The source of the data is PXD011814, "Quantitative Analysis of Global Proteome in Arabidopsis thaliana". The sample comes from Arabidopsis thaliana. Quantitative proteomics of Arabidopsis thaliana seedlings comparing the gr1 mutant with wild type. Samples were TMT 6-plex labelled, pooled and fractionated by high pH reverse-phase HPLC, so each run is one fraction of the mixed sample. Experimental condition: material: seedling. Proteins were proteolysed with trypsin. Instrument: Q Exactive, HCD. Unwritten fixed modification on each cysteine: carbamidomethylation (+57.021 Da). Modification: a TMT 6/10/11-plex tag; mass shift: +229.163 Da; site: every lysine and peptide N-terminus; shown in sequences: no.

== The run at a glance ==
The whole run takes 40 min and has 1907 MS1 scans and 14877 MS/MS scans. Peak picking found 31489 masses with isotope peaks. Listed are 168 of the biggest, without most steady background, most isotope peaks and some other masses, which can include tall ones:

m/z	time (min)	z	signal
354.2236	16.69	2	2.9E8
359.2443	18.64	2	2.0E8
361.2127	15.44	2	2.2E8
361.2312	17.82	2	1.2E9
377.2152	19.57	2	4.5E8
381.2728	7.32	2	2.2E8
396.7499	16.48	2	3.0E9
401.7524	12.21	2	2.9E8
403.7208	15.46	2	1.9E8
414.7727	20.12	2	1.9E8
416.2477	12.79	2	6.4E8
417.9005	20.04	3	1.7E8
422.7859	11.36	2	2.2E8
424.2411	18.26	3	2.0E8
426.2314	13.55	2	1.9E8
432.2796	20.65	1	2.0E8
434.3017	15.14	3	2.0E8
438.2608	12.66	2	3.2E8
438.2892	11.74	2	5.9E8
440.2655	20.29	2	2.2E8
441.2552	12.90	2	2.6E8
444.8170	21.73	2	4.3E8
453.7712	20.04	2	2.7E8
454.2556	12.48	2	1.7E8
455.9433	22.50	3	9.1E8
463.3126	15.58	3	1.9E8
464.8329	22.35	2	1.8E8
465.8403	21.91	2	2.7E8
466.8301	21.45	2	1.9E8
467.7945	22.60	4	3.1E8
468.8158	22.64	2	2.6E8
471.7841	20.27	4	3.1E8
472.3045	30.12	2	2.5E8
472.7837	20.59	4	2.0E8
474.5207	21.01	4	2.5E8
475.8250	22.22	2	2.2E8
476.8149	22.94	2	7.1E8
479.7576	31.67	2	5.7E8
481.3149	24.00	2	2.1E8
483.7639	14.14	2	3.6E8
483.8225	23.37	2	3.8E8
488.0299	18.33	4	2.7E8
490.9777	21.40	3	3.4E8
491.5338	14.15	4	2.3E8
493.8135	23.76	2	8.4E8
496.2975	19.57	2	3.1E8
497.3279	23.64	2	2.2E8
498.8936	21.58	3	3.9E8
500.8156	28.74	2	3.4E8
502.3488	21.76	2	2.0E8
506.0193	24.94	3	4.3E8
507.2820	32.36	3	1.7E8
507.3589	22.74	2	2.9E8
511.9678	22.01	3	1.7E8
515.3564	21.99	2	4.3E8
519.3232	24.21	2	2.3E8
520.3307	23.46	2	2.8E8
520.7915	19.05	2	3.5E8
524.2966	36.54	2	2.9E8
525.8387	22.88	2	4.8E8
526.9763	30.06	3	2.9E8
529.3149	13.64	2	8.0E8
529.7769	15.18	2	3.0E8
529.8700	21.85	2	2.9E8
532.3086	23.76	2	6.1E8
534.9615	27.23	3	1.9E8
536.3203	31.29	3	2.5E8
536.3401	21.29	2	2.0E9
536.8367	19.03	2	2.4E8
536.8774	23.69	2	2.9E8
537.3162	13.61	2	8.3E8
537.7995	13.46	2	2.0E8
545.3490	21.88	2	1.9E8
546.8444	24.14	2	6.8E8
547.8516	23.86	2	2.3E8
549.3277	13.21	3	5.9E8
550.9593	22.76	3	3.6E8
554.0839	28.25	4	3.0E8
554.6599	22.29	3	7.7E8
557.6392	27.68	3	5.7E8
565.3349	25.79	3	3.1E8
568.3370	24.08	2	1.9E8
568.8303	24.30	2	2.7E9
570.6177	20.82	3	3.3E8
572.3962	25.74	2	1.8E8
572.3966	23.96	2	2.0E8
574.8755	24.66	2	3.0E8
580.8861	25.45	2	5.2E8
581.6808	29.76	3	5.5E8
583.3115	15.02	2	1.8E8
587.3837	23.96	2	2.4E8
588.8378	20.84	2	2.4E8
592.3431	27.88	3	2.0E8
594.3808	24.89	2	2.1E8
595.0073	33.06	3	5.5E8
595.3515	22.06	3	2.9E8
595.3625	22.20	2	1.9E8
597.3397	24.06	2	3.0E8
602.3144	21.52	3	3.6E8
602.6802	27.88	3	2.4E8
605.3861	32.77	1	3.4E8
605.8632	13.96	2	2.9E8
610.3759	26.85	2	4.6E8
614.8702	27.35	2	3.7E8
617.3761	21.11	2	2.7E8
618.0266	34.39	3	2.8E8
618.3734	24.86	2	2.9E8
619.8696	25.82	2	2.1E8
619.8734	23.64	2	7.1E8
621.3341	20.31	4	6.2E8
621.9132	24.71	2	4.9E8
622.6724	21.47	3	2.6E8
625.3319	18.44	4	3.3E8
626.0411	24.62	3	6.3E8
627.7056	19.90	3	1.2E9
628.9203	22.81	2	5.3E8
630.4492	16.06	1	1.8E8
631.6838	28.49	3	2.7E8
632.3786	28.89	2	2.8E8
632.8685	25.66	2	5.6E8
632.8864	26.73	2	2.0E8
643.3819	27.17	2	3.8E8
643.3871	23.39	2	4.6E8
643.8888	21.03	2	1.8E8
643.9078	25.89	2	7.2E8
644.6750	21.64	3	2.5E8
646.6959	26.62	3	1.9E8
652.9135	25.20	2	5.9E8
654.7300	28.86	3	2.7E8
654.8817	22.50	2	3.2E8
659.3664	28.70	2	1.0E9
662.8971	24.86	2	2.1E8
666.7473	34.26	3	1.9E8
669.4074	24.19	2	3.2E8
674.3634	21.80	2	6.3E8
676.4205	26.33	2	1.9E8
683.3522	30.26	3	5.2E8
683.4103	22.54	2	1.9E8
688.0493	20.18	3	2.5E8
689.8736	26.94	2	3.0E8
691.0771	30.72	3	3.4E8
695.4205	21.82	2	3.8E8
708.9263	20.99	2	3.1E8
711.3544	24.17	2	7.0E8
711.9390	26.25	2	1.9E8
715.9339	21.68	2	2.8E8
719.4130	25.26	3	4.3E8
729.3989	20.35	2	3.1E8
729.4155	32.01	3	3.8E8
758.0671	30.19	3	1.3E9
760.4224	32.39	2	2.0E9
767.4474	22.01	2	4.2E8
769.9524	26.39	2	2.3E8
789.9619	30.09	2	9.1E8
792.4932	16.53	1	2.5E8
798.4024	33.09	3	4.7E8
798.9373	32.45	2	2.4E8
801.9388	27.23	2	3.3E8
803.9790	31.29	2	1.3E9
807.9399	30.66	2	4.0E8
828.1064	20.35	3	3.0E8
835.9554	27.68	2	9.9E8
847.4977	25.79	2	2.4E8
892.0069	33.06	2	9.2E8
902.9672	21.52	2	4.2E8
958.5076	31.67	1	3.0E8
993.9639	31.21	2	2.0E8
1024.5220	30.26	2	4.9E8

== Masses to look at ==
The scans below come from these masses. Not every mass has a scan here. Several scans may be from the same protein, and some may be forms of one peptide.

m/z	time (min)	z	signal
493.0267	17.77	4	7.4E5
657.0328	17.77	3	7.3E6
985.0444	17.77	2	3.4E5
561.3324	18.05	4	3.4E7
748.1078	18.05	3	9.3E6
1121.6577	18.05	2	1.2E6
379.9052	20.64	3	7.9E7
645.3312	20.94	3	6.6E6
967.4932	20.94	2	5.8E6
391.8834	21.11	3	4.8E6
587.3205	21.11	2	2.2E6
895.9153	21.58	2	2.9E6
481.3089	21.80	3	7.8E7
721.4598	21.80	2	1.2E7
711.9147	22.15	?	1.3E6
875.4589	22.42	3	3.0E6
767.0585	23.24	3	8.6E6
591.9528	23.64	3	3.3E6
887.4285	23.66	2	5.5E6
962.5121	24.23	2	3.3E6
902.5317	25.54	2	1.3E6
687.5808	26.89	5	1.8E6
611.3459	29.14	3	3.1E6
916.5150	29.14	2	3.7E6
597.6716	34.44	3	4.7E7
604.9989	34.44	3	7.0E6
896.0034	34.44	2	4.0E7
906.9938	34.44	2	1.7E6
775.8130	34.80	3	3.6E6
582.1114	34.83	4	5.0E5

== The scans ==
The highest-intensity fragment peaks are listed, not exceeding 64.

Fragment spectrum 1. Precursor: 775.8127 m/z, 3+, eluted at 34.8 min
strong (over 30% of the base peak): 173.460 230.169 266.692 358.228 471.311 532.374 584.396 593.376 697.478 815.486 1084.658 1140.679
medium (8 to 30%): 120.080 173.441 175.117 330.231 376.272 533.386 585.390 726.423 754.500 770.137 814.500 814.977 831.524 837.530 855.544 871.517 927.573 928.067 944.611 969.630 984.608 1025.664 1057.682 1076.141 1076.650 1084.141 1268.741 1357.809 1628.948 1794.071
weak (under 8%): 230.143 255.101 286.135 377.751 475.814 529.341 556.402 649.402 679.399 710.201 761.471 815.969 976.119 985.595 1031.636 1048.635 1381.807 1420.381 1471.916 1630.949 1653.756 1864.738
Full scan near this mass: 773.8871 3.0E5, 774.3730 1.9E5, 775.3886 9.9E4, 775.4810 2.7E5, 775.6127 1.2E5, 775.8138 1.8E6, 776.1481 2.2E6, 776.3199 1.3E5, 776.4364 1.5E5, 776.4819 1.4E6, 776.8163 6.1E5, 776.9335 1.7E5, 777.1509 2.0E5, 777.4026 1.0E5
Fragment annotation:
175.117,y1
230.169,cleaved tag
266.692,y2++
330.231,a1
358.228,b1
471.311,b2
529.341,y7++
532.374,y2
556.402,a3
584.396,b3
593.376,y8++
679.399,y10++
697.478,b4
754.500,b5
770.137,precursor-NH3+++
814.500,y5-NH3
814.977,y13++
831.524,y5
837.530,b6-H2O
855.544,b6
871.517,y14++
927.573,y6-NH3
928.067,y15++
944.611,y6
984.608,y16++
1025.664,b8
1057.682,y7
1076.141,b16++
1076.650,b16++ 13C
1140.679,b9
1268.741,b10
1357.809,y10
1381.807,b11
1628.948,y13
1794.071,b15
Putative IDs:
1. QLLIGTIGDQILALDKR, 99%
Protein: ER membrane protein complex subunit 1 (AT9943_LOCUS18901, A0A7G2FBW7)

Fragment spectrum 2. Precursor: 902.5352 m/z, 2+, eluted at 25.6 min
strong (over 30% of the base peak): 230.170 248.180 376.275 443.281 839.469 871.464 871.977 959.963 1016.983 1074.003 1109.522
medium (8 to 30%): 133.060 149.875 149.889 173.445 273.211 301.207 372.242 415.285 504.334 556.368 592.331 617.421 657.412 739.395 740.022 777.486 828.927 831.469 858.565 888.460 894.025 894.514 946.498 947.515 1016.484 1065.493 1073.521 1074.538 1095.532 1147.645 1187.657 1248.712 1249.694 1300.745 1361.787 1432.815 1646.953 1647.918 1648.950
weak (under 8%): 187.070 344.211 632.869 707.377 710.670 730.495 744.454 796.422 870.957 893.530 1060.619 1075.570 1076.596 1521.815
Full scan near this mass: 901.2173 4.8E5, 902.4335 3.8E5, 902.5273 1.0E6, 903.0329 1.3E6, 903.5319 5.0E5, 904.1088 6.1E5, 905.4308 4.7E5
Fragment annotation:
230.170,cleaved tag
273.211,a1
301.207,b1
372.242,b2
376.275,y1
415.285,a3
443.281,b3
504.334,y2
556.368,b4
617.421,y3
657.412,b5
730.495,y4
744.454,b6
831.469,b7
858.565,y5
893.530,precursor-H2O++
894.025,precursor-NH3++
946.498,b8
1060.619,y7
1147.645,y8
1187.657,b10
1248.712,y9
1300.745,b11
1361.787,y10
1432.815,y11
Putative IDs:
1. AAALTSSDQLLQK, 99%
Protein: At1g49975 (At1g49975, Q8LFL5)

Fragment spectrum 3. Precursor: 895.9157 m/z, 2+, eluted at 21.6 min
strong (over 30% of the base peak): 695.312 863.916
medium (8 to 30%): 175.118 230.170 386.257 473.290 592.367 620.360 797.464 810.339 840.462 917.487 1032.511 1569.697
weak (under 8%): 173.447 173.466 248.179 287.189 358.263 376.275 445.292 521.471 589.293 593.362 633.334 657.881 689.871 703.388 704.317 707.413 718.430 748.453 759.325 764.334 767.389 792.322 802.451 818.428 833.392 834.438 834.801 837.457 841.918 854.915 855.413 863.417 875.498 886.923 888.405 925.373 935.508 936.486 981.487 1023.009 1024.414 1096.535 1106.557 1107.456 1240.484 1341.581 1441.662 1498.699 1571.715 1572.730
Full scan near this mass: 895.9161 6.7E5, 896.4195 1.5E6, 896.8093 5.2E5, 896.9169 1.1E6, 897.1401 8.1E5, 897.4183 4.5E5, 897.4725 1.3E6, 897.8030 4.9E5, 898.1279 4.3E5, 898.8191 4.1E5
Fragment annotation:
175.118,y1
230.170,cleaved tag
287.189,b1
358.263,a2
386.257,b2
445.292,a3
473.290,b3
592.367,a4
620.360,b4
695.312,y6
767.389,b5
792.322,y7-H2O
810.339,y7
863.916,precursor-CH4SO++
886.923,precursor-H2O++
917.487,b7-CH4SO
925.373,y8
981.487,b7
1032.511,b8-CH4SO
Putative IDs:
1. GVSFM[Oxidation]VDN[Deamidated]CSTTAR, 99%
Protein: Ketol-acid reductoisomerase, chloroplastic (At3g58610, Q05758)

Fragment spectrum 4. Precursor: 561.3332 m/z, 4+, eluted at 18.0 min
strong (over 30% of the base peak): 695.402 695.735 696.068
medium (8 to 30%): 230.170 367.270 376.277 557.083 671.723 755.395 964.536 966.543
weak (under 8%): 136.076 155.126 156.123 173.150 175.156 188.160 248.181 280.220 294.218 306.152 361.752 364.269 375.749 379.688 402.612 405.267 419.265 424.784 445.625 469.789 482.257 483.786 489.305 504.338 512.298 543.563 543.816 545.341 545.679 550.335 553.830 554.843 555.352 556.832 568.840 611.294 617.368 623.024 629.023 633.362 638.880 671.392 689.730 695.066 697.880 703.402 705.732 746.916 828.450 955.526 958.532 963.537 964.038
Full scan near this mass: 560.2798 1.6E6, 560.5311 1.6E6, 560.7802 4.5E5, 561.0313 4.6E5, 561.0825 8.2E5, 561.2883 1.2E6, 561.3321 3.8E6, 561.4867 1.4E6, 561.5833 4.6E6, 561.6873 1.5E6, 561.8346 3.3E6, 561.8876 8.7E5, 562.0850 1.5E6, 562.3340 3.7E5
Fragment annotation:
136.076,imm(Y)
230.170,cleaved tag
294.218,b1++
367.270,y2++
375.749,b2++
376.277,y1
419.265,b3++
424.784,y3++
483.786,b4++
489.305,y4++
512.298,b5++
553.830,y5++
556.832,precursor-H2O++++
557.083,precursor-H2O++++ 13C
568.840,b6++
623.024,b10+++
633.362,b7++
638.880,y7++
697.880,b8++
703.402,y8++
746.916,y9++
755.395,b9++
828.450,y10++
Putative IDs:
1. KYSEGLEEDKK, 99%
Protein: Small ribosomal subunit protein uS3c (rps3, P56798)

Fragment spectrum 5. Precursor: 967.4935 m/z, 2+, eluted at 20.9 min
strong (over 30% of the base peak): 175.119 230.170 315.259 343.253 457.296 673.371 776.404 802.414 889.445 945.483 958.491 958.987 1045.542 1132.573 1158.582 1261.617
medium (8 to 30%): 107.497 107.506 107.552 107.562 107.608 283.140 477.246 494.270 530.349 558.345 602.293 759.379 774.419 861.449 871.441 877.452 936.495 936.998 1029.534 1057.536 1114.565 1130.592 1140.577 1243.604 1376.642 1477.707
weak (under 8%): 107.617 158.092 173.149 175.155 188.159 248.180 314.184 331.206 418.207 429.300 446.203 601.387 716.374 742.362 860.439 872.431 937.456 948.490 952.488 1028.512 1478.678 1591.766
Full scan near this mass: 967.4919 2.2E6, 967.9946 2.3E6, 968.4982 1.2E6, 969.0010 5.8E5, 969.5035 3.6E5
Fragment annotation:
158.092,y1-NH3
175.119,y1
230.170,cleaved tag
283.140,int PGQ
314.184,y3-NH3
315.259,a1
331.206,y3
343.253,b1
429.300,a2
446.203,int PGQY
457.296,b2
477.246,y4-NH3
494.270,y4
530.349,a3
558.345,b3
602.293,int PGQYGV
673.371,b4
759.379,y7-NH3
774.419,a5
776.404,y7
802.414,b5
861.449,a6
871.441,b6-H2O
877.452,y8
889.445,b6
948.490,y9
958.491,precursor-H2O++
958.987,precursor-NH3++
1028.512,y10-NH3
1029.534,a8
1045.542,y10
1057.536,b8
1114.565,y11-H2O
1130.592,a9
1132.573,y11
1140.577,b9-H2O
1158.582,b9
1243.604,y12-H2O
1261.617,y12
1376.642,y13
Putative IDs:
1. LNTDESPATPGQYGVR, 99%
Protein: Thioredoxin M1, chloroplastic (At1g03680, O48737)

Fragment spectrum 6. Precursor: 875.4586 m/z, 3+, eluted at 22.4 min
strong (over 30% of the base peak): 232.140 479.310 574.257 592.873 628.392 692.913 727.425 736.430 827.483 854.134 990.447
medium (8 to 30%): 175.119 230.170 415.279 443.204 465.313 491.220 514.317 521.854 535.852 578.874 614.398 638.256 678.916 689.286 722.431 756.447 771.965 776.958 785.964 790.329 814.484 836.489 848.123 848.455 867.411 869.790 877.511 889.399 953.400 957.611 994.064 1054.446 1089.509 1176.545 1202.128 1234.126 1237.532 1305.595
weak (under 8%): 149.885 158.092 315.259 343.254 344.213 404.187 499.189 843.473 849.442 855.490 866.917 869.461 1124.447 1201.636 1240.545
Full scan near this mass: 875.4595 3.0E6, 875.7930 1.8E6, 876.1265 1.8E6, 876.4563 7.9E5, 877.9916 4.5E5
Fragment annotation:
158.092,y1-NH3
175.119,y1
230.170,cleaved tag
232.140,y2
315.259,a1
343.254,b1
404.187,y4
415.279,b3++
479.310,b4++
491.220,y5
535.852,b5++
574.257,y6-CH4SO
592.873,b6++
628.392,b7++
638.256,y6
689.286,y7-CH4SO
692.913,b8++
727.425,b9-H2O++
736.430,b9++
776.958,b10-H2O++
785.964,b10++
790.329,y8-CH4SO
827.483,b11-H2O++
836.489,b11++
869.461,precursor-H2O+++
869.790,precursor-NH3+++
877.511,b12-NH3++
889.399,y17-H2O++
953.400,y9
957.611,b4
990.447,y10-CH4SO
994.064,b14++
1054.446,y10
1089.509,y11-CH4SO
1176.545,y12-CH4SO
1240.545,y12
1305.595,y13-CH4SO
Putative IDs:
1. IKEQLNAESVTVTDM[Oxidation]SGDGR, 99%
Protein: Protein BOLA4, chloroplastic/mitochondrial (BOLA4, Q9LF68)

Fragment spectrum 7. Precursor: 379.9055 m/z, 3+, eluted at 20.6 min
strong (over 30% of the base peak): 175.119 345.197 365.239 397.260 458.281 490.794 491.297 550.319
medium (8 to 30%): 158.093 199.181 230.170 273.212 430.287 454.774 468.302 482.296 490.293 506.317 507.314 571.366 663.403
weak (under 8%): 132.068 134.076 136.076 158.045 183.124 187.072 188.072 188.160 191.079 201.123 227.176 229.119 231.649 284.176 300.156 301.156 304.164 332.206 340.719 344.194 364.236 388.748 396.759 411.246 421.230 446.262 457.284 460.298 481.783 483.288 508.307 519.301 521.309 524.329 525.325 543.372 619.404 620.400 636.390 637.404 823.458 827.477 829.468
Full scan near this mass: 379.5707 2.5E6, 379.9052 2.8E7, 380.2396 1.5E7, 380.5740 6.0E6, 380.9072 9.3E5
Fragment annotation:
158.093,y1-NH3
175.119,y1
199.181,int IL-CO
227.176,int IL
230.170,cleaved tag
284.176,y4++
332.206,y5-NH3++
340.719,y5++
345.197,b1
364.236,int ILH
388.748,y6-NH3++
397.260,y6++
430.287,y3
458.281,b2
482.296,b6++
506.317,int LHRV
543.372,a3
550.319,y4-NH3
571.366,b3
663.403,y5-NH3
Putative IDs:
1. DILHRVR, 75%
Protein: TRF-like 8 (TRFL8, F4IPY7), if the peptide is right

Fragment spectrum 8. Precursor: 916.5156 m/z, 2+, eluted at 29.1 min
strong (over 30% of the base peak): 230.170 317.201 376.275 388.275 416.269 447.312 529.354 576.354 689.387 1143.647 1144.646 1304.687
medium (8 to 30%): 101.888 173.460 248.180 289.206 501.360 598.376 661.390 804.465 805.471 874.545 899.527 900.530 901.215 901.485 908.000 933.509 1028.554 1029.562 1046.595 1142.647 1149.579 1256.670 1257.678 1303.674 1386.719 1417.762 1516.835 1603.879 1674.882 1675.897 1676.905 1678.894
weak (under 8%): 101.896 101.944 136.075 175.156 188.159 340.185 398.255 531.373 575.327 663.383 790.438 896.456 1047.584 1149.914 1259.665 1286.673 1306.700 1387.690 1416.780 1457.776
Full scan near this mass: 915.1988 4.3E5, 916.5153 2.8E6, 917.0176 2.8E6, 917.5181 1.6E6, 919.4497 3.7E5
Fragment annotation:
230.170,cleaved tag
289.206,a1
317.201,b1
340.185,int PLE
376.275,y1
388.275,a2
398.255,b2-H2O
416.269,b2
447.312,y2
501.360,a3
529.354,b3
576.354,y3
661.390,a4
689.387,b4
804.465,y5
899.527,b6
908.000,precursor-NH3++
933.509,y6
1028.554,b7
1029.562,y7-NH3
1046.595,y7
1143.647,y8
1256.670,b9
1257.678,b9 13C
1303.674,y9
Putative IDs:
1. SVICPLELDEAK, 99%
Protein: Transmembrane 9 superfamily member 1 (TMN1, Q940G0)

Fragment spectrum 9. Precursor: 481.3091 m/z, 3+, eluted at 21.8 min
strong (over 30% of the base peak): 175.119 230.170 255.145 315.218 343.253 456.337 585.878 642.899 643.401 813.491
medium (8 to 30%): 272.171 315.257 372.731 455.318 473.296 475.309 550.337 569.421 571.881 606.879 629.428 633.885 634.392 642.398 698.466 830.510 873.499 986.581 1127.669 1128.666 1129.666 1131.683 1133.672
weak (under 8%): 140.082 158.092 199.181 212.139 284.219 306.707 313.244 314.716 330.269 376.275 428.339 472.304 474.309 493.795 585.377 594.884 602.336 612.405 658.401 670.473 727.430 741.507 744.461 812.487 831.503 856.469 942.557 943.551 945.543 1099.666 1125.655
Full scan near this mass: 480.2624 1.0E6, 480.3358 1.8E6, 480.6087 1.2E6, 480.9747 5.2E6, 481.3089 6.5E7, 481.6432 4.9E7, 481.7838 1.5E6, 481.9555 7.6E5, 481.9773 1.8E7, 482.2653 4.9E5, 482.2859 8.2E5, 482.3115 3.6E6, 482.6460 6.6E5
Fragment annotation:
158.092,y1-NH3
175.119,y1
230.170,cleaved tag
255.145,y2-NH3
272.171,y2
306.707,y3-NH3++
315.218,y3++
315.257,a1
343.253,b1
372.731,y4++
428.339,a2
455.318,int KP
456.337,b2
475.309,precursor-H2O+++
493.795,y6++
550.337,y7++
569.421,b3
585.878,b6++
602.336,int EDK
612.405,y3-NH3
629.428,y3
670.473,a4
698.466,b4
727.430,y4-NH3
744.461,y4
813.491,b5
856.469,y5-NH3
873.499,y5
986.581,y6
1099.666,y7
Putative IDs:
1. LLIEDKPR, 99%
Protein: Small ribosomal subunit protein uS3c (rps3, P56798)

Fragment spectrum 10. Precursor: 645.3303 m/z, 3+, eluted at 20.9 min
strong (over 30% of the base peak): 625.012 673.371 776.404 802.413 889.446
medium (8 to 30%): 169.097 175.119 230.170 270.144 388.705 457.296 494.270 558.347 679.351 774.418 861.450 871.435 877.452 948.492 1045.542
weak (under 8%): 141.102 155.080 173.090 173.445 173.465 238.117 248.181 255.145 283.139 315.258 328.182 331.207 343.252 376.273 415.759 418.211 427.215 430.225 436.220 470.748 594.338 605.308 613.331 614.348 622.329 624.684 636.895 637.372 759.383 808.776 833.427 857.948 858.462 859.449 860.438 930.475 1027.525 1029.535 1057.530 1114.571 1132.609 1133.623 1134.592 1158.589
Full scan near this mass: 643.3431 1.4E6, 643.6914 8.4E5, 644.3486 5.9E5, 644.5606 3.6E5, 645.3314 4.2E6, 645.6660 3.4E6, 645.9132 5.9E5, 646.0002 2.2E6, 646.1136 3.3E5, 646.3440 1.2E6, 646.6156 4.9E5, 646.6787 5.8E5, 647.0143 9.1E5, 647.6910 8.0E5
Same neutral mass as scan 5, at another charge and at about the same time. Recurring here: that scan's b9, y1, y3, y4, y7, y8, y9 and y10.
Fragment annotation:
141.102,int PA-CO
155.080,int PG
169.097,int PA
173.090,int AT
175.119,y1
230.170,cleaved tag
270.144,int PAT
283.139,int PGQ
315.258,a1
331.207,y3
343.252,b1
388.705,y7++
430.225,y8-H2O++
457.296,b2
494.270,y4
558.347,b3
605.308,y5-NH3
622.329,y5
673.371,b4
679.351,y6
759.383,y7-NH3
774.418,a5
776.404,y7
802.413,b5
859.449,y8-H2O
861.450,a6
871.435,b6-H2O
877.452,y8
889.446,b6
930.475,y9-H2O
948.492,y9
1027.525,y10-H2O
1029.535,a8
1045.542,y10
1057.530,b8
1114.571,y11-H2O
1158.589,b9
Putative IDs:
1. LNTDESPATPGQYGVR, 99%
Protein: Thioredoxin M1, chloroplastic (At1g03680, O48737)

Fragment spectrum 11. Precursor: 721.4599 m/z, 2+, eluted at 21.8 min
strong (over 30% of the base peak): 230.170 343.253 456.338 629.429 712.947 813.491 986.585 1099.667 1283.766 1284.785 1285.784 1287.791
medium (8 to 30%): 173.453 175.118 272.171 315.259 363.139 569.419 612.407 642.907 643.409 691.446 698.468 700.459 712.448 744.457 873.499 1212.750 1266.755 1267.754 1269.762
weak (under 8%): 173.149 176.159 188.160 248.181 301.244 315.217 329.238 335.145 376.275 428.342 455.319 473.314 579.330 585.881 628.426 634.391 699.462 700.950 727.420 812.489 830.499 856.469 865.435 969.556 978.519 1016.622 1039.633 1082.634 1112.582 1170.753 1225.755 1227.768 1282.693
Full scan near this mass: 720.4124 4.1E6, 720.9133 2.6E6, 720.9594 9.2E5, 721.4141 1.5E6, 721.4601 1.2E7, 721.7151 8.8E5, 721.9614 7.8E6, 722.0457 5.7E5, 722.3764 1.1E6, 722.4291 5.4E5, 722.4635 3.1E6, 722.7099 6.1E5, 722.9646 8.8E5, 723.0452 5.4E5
Same neutral mass as scan 9, at another charge and at about the same time. Recurring here: that scan's b6++, y1, y2, y3, y4, y5, y6 and y7.
Fragment annotation:
175.118,y1
230.170,cleaved tag
272.171,y2
315.259,a1
343.253,b1
428.342,a2
455.319,int KP
456.338,b2
569.419,b3
585.881,b6++
612.407,y3-NH3
629.429,y3
698.468,b4
712.448,precursor-H2O++
712.947,precursor-NH3++
727.420,y4-NH3
744.457,y4
813.491,b5
856.469,y5-NH3
873.499,y5
969.556,y6-NH3
986.585,y6
1082.634,y7-NH3
1099.667,y7
1170.753,b6
Putative IDs:
1. LLIEDKPR, 99%
Protein: Small ribosomal subunit protein uS3c (rps3, P56798)

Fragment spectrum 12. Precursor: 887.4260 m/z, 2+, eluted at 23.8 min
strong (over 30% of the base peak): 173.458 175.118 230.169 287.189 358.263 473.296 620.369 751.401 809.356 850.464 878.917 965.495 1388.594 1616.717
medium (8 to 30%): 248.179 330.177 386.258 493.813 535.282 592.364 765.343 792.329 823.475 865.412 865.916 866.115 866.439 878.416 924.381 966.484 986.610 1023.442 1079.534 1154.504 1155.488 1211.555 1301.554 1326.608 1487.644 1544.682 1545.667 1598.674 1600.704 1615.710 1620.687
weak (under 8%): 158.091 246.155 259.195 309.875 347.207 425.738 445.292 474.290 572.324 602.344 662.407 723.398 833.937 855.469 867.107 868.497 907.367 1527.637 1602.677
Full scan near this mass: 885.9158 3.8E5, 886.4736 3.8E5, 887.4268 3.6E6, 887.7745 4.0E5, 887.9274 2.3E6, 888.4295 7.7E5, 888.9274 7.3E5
Compared with scan 3, the neutral mass is about 16.98 Da lighter. Recurring here: scan 3's b1, b2, b3, b4 and y1.
Fragment annotation:
158.091,y1-NH3
175.118,y1
230.169,cleaved tag
246.155,y2
259.195,a1
287.189,b1
330.177,y3-NH3
347.207,y3
358.263,a2
386.258,b2
445.292,a3
473.296,b3
535.282,y5
592.364,a4
602.344,b4-H2O
620.369,b4
751.401,b5
792.329,y7-NH3
809.356,y7
850.464,b6
878.416,precursor-H2O++
878.917,precursor-NH3++
907.367,y8-NH3
924.381,y8
965.495,b7
1023.442,y9
1079.534,b8
1154.504,y10
1301.554,y11
1326.608,b10
1388.594,y12
1487.644,y13
Putative IDs:
1. GVSFMVDNCSTTAR, 99%
Protein: Ketol-acid reductoisomerase, chloroplastic (At3g58610, Q05758)

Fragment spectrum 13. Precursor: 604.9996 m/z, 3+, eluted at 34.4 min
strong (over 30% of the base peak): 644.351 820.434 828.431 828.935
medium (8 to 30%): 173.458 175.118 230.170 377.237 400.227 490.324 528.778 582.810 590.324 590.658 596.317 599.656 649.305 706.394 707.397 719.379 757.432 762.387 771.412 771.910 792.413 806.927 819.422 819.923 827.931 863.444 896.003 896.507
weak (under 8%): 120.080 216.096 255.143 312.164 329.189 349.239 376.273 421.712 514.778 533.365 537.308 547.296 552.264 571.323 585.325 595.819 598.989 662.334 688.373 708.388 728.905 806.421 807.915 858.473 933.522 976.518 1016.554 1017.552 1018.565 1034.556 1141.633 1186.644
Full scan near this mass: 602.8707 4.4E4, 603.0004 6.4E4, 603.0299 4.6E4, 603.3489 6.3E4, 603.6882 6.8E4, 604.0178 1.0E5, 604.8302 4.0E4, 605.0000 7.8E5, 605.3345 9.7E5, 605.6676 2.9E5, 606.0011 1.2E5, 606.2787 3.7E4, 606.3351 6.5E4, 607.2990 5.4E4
Fragment annotation:
120.080,imm(F)
175.118,y1
230.170,cleaved tag
255.143,y2-NH3
312.164,y3-NH3
329.189,y3
349.239,a1
377.237,b1
400.227,y4
490.324,b2
547.296,y5
585.325,y11-NH3++
598.989,precursor-H2O+++
644.351,y6
662.334,y12++
757.432,y7
858.473,y8
1186.644,y11
Putative IDs:
1. FLDTNLTIPFAGPR with a sodium ion in place of a proton (+21.982 Da); the site is not settled, 90%
Protein: hypothetical protein (AT9943_LOCUS7852, A0A7G2EEC1)

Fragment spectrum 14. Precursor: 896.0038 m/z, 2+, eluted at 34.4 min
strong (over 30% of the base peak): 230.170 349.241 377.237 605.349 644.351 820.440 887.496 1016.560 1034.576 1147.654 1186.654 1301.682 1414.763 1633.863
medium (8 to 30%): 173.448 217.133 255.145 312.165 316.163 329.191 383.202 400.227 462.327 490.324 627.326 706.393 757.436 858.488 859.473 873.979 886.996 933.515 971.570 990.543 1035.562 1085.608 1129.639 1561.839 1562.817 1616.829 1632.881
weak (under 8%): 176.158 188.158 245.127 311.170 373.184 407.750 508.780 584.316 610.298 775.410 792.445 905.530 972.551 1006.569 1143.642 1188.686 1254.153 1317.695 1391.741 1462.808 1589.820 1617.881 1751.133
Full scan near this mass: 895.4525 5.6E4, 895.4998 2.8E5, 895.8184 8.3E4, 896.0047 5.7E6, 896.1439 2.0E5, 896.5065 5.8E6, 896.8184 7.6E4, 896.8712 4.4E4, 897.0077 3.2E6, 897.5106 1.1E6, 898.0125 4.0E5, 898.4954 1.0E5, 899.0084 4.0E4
Compared with scan 13, this peptide measures about 21.98 Da lighter. Shared peaks include scan 13's b1, b2, y3, y4, y6, y7, y8 and y11.
Fragment annotation:
217.133,int PF-CO
230.170,cleaved tag
245.127,int PF
255.145,y2-NH3
312.165,y3-NH3
316.163,int PFA
329.191,y3
349.241,a1
373.184,int PFAG
377.237,b1
383.202,y4-NH3
400.227,y4
462.327,a2
490.324,b2
605.349,b3
627.326,y6-NH3
644.351,y6
706.393,b4
757.436,y7
792.445,a5
820.440,b5
858.488,y8
886.996,precursor-H2O++
887.496,precursor-NH3++
905.530,a6
933.515,b6
971.570,y9
1006.569,a7
1016.560,b7-H2O
1034.576,b7
1085.608,y10
1129.639,b8-H2O
1147.654,b8
1186.654,y11
1301.682,y12
1414.763,y13
1462.808,b11
Putative IDs:
1. FLDTNLTIPFAGPR, 99%
Protein: hypothetical protein (AT9943_LOCUS7852, A0A7G2EEC1)

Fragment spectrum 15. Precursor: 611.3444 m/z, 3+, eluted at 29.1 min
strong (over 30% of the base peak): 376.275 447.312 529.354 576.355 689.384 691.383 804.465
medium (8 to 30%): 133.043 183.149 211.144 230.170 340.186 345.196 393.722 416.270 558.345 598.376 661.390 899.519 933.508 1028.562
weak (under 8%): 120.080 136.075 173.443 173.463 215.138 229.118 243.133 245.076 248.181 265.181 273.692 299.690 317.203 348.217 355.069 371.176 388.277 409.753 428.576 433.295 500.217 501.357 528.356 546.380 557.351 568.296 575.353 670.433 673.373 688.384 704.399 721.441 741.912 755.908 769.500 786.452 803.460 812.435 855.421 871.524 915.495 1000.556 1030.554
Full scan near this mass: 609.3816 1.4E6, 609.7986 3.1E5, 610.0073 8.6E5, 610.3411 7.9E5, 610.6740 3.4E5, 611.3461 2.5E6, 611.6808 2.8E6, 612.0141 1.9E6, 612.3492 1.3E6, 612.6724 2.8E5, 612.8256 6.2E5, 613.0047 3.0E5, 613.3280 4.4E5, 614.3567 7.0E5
The same neutral mass as scan 8, at another charge and at about the same time. The peaks in common include that scan's b4, b6, b7, y1, y2, y3, y5 and y6.
Fragment annotation:
133.043,imm(C(cam))
183.149,int PL-CO
211.144,int PL
215.138,int LE-CO
229.118,int LD
230.170,cleaved tag
243.133,int LE
245.076,int DE
317.203,b1
340.186,int PLE
371.176,int ICP
376.275,y1
388.277,a2
416.270,b2
447.312,y2
500.217,int CPLE
501.357,a3
529.354,b3
558.345,y3-H2O
568.296,int PLELD
576.355,y3
661.390,a4
673.373,y4-H2O
689.384,b4
691.383,y4
804.465,y5
871.524,a6
899.519,b6
915.495,y6-H2O
933.508,y6
1028.562,b7
Putative IDs:
1. SVICPLELDEAK, 99%
Protein: Transmembrane 9 superfamily member 1 (TMN1, Q940G0)

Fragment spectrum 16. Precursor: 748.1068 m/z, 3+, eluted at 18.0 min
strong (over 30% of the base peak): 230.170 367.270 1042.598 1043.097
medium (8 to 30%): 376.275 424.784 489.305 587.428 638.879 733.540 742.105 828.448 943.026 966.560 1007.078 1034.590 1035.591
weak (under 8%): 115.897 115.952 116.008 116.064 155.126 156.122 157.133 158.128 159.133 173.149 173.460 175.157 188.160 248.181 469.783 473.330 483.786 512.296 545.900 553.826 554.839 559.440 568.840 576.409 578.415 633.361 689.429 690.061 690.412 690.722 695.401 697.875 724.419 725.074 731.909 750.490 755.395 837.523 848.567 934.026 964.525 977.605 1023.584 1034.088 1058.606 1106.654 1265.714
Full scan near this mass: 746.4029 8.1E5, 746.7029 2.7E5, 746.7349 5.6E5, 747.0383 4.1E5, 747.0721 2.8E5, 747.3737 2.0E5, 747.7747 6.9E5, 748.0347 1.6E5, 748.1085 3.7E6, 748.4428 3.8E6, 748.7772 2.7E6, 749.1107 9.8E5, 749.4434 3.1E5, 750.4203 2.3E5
Same neutral mass as scan 4, at another charge and at about the same time. The peaks in common include scan 4's b9++, y1, y2++, y3++, y4++, y5++, y7++ and y10++.
Fragment annotation:
230.170,cleaved tag
367.270,y2++
376.275,y1
424.784,y3++
483.786,b4++
489.305,y4++
512.296,b5++
553.826,y5++
568.840,b6++
587.428,b1
633.361,b7++
638.879,y7++
697.875,b8++
733.540,y2
742.105,precursor-H2O+++
750.490,b2
755.395,b9++
828.448,y10++
837.523,b3
848.567,y3
934.026,b10++
966.560,b4
977.605,y4
1023.584,b5
1106.654,y5
1265.714,b7
Putative IDs:
1. KYSEGLEEDKK, 99%
Protein: Small ribosomal subunit protein uS3c (rps3, P56798)

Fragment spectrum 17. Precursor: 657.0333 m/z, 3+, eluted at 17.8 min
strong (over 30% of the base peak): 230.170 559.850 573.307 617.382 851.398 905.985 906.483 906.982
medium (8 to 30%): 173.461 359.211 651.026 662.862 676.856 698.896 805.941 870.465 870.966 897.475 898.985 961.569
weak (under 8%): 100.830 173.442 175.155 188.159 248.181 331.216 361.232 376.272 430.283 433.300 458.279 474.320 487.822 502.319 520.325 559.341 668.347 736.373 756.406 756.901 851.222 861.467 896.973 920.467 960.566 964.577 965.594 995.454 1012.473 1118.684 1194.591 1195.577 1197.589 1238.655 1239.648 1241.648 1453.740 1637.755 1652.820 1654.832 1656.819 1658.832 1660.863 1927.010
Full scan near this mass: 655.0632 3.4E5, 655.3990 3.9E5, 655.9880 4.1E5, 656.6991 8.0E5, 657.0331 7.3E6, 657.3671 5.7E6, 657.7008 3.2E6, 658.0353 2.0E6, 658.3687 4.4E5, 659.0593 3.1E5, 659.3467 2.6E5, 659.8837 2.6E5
Fragment annotation:
230.170,cleaved tag
331.216,a1
359.211,b1
376.272,y1
430.283,a2
433.300,y2
458.279,b2
487.822,y5++
502.319,y3-H2O
520.325,y3
559.850,y7++
573.307,b3
617.382,y4
651.026,precursor-H2O+++
668.347,b8-NH3++
676.856,b8++
698.896,y9++
736.373,b4
756.406,y10++
805.941,y11++
851.398,b5
995.454,b7
1118.684,y7
Putative IDs:
1. EVDYDGSKPSGK, 99%
Protein: At1g69250 (F23O10.17, Q9LDI9)

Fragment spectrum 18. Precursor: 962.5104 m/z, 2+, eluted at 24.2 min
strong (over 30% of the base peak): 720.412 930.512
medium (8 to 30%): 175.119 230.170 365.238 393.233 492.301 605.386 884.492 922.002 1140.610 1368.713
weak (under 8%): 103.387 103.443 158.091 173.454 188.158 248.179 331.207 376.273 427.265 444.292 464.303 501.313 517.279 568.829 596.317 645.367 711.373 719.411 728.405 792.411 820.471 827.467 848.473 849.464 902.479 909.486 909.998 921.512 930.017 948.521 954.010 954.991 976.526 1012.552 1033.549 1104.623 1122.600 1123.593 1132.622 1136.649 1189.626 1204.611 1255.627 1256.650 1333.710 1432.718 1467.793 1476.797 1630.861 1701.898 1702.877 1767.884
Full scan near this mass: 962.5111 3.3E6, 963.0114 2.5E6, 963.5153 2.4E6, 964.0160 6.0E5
Fragment annotation:
158.091,y1-NH3
175.119,y1
230.170,cleaved tag
331.207,y3
365.238,a1
393.233,b1
427.265,y4-NH3
444.292,y4
464.303,a2
492.301,b2
605.386,b3
720.412,b4
728.405,y8-CH4SO
820.471,a5
827.467,y9-CH4SO
848.473,b5
884.492,y10-CH4SO
930.512,precursor-CH4SO++
976.526,b6
1012.552,y11-CH4SO
1033.549,b7
1104.623,a8
1132.622,b8
1140.610,y12-CH4SO
1204.611,y12
1368.713,y14-CH4SO
1432.718,y14
1467.793,y15-CH4SO
Putative IDs:
1. YVLDQQGVGGSM[Oxidation]IGVR, 99%
Protein: hypothetical protein (AT9943_LOCUS7852, A0A7G2EEC1)

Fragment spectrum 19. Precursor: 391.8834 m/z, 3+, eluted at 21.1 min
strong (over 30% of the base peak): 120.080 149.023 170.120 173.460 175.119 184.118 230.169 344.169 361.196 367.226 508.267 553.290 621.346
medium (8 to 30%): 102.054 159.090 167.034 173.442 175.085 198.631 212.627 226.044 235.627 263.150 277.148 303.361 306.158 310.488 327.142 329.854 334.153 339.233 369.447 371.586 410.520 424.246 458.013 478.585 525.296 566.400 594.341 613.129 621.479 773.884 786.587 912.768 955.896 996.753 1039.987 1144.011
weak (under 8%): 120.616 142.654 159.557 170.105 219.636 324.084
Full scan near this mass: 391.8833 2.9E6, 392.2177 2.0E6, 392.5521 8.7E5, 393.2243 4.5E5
Fragment annotation:
102.054,imm(E)
120.080,imm(F)
159.090,imm(W)
175.119,y1
184.118,b1++
212.627,b2++
230.169,cleaved tag
277.148,b3++
306.158,int FW-CO
334.153,int FW
339.233,a1
344.169,y2-NH3
361.196,y2
367.226,b1
424.246,b2
508.267,y3
525.296,a3
553.290,b3
621.346,y4
Putative IDs:
1. HGEIFWR, 99%
Protein: ER membrane protein complex subunit 1 (AT9943_LOCUS18901, A0A7G2FBW7)

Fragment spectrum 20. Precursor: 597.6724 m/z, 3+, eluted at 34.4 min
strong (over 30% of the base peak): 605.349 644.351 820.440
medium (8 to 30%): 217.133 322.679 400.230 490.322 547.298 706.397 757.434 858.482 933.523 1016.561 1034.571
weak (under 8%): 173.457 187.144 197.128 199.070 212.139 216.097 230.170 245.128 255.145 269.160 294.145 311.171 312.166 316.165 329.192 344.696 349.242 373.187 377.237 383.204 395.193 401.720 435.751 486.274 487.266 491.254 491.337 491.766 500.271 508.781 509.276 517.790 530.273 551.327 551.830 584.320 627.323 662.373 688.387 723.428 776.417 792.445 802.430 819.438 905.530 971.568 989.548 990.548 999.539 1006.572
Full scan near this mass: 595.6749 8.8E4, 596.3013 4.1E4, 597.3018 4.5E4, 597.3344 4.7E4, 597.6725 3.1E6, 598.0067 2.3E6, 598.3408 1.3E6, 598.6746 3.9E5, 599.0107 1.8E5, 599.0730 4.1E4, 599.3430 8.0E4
Same neutral mass as scan 14, in a different charge state and at about the same time. Recurring here: that scan's b6, b7, y3, y4, y6, y7, y8 and y9.
Fragment annotation:
216.097,int TN
217.133,int PF-CO
230.170,cleaved tag
245.128,int PF
255.145,y2-NH3
312.166,y3-NH3
316.165,int PFA
322.679,y6++
329.192,y3
349.242,a1
373.187,int PFAG
377.237,b1
383.204,y4-NH3
400.230,y4
490.322,b2
530.273,y5-NH3
547.298,y5
605.349,b3
627.323,y6-NH3
644.351,y6
688.387,b4-H2O
706.397,b4
757.434,y7
792.445,a5
802.430,b5-H2O
820.440,b5
858.482,y8
905.530,a6
933.523,b6
971.568,y9
1006.572,a7
1016.561,b7-H2O
1034.571,b7
Putative IDs:
1. FLDTNLTIPFAGPR, 99%
Protein: hypothetical protein (AT9943_LOCUS7852, A0A7G2EEC1)

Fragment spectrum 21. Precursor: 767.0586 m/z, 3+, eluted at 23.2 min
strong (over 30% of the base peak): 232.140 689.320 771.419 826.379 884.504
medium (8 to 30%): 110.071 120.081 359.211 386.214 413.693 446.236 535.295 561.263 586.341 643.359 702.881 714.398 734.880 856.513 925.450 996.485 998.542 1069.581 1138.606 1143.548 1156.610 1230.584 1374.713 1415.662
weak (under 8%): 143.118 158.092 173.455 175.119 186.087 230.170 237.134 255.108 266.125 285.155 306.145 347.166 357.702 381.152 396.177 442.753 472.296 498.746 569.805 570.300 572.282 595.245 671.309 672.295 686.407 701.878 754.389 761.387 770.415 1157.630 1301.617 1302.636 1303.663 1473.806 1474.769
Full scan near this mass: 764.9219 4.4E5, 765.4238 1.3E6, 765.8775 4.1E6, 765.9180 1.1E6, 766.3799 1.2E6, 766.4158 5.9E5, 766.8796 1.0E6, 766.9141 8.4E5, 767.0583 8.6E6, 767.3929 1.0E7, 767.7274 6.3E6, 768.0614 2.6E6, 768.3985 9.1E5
Fragment annotation:
110.071,imm(H)
120.081,imm(F)
158.092,y1-NH3
175.119,y1
186.087,int NA
230.170,cleaved tag
232.140,y2
237.134,int VH
266.125,int HQ
285.155,int ING
306.145,int ASF
347.166,y3
359.211,b1
381.152,int HQD
413.693,y7++
446.236,y4
472.296,b2
498.746,y9++
561.263,y5
572.282,y10++
586.341,b3
643.359,b4
671.309,y6-H2O
672.295,y6-NH3
686.407,a5
689.320,y6
714.398,b5
754.389,b6-NH3
761.387,precursor-NH3+++
771.419,b6
826.379,y7
856.513,a7
884.504,b7
925.450,y8
996.485,y9
998.542,b8
1069.581,b9
1138.606,b10-H2O
1143.548,y10
1156.610,b10
1230.584,y11
1301.617,y12
1374.713,b12
1415.662,y13
Putative IDs:
1. EINGAGINASFAVHQDVDGR, 99%
Protein: Ketol-acid reductoisomerase, chloroplastic (At3g58610, Q05758)

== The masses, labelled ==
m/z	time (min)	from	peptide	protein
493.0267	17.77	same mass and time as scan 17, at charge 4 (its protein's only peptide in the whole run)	EVDYDGSKPSGK	F23O10.17 (rests on one peptide)
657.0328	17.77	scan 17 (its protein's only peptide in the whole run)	EVDYDGSKPSGK	F23O10.17 (rests on one peptide)
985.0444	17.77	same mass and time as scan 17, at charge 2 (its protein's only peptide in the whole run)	EVDYDGSKPSGK	F23O10.17 (rests on one peptide)
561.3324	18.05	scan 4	KYSEGLEEDKK	rps3
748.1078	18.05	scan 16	KYSEGLEEDKK	rps3
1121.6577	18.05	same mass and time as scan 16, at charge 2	KYSEGLEEDKK	rps3
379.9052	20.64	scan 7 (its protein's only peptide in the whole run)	DILHRVR (uncertain)	TRFL8, if the peptide is right (rests on one peptide)
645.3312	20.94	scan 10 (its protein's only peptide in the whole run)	LNTDESPATPGQYGVR	At1g03680 (rests on one peptide)
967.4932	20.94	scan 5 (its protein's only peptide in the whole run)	LNTDESPATPGQYGVR	At1g03680 (rests on one peptide)
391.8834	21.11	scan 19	HGEIFWR	ER membrane protein complex subunit 1 (A0A7G2FBW7)
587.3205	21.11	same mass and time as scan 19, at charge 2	HGEIFWR	ER membrane protein complex subunit 1 (A0A7G2FBW7)
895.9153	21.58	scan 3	GVSFM[Oxidation]VDN[Deamidated]CSTTAR	At3g58610
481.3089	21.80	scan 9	LLIEDKPR	rps3
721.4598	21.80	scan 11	LLIEDKPR	rps3
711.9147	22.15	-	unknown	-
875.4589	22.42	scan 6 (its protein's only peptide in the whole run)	IKEQLNAESVTVTDM[Oxidation]SGDGR	BOLA4 (rests on one peptide)
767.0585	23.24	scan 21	EINGAGINASFAVHQDVDGR	At3g58610
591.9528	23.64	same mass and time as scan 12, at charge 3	GVSFMVDNCSTTAR	At3g58610
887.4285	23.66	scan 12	GVSFMVDNCSTTAR	At3g58610
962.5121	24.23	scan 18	YVLDQQGVGGSM[Oxidation]IGVR	hypothetical protein (A0A7G2EEC1)
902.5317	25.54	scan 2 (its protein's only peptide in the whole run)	AAALTSSDQLLQK	At1g49975 (Q8LFL5) (rests on one peptide)
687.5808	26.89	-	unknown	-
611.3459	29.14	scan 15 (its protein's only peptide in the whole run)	SVICPLELDEAK	TMN1 (rests on one peptide)
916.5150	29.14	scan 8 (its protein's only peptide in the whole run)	SVICPLELDEAK	TMN1 (rests on one peptide)
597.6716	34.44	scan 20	FLDTNLTIPFAGPR	hypothetical protein (A0A7G2EEC1)
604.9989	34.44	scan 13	FLDTNLTIPFAGPR with a sodium ion in place of a proton (+21.982 Da); the site is not settled	hypothetical protein (A0A7G2EEC1)
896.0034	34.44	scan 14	FLDTNLTIPFAGPR	hypothetical protein (A0A7G2EEC1)
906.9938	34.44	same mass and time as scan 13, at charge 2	FLDTNLTIPFAGPR and a sodium ion in place of a proton (+21.982 Da), position not fixed by the fragments	hypothetical protein (A0A7G2EEC1)
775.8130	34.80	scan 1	QLLIGTIGDQILALDKR	ER membrane protein complex subunit 1 (A0A7G2FBW7)
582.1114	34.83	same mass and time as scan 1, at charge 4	QLLIGTIGDQILALDKR	ER membrane protein complex subunit 1 (A0A7G2FBW7)

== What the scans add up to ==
- Scans 1 and 19: 2 peptides of ER membrane protein complex subunit 1 (AT9943_LOCUS18901, A0A7G2FBW7). These scans cover residues 622-628 and 1400-1416 of its 1533 residues.
- Scans 3, 12 and 21: 2 peptides of Ketol-acid reductoisomerase, chloroplastic (At3g58610, Q05758). These scans cover residues 261-280 and 503-516 of its 591 residues.
- Scans 4, 9, 11 and 16: 2 peptides of Small ribosomal subunit protein uS3c (rps3, P56798). These scans cover residues 28-38 and 83-90 of its 218 residues.
- Scans 13, 14, 18 and 20: 2 peptides of hypothetical protein (AT9943_LOCUS7852, A0A7G2EEC1). These scans cover residues 259-272 and 319-334 of its 2252 residues.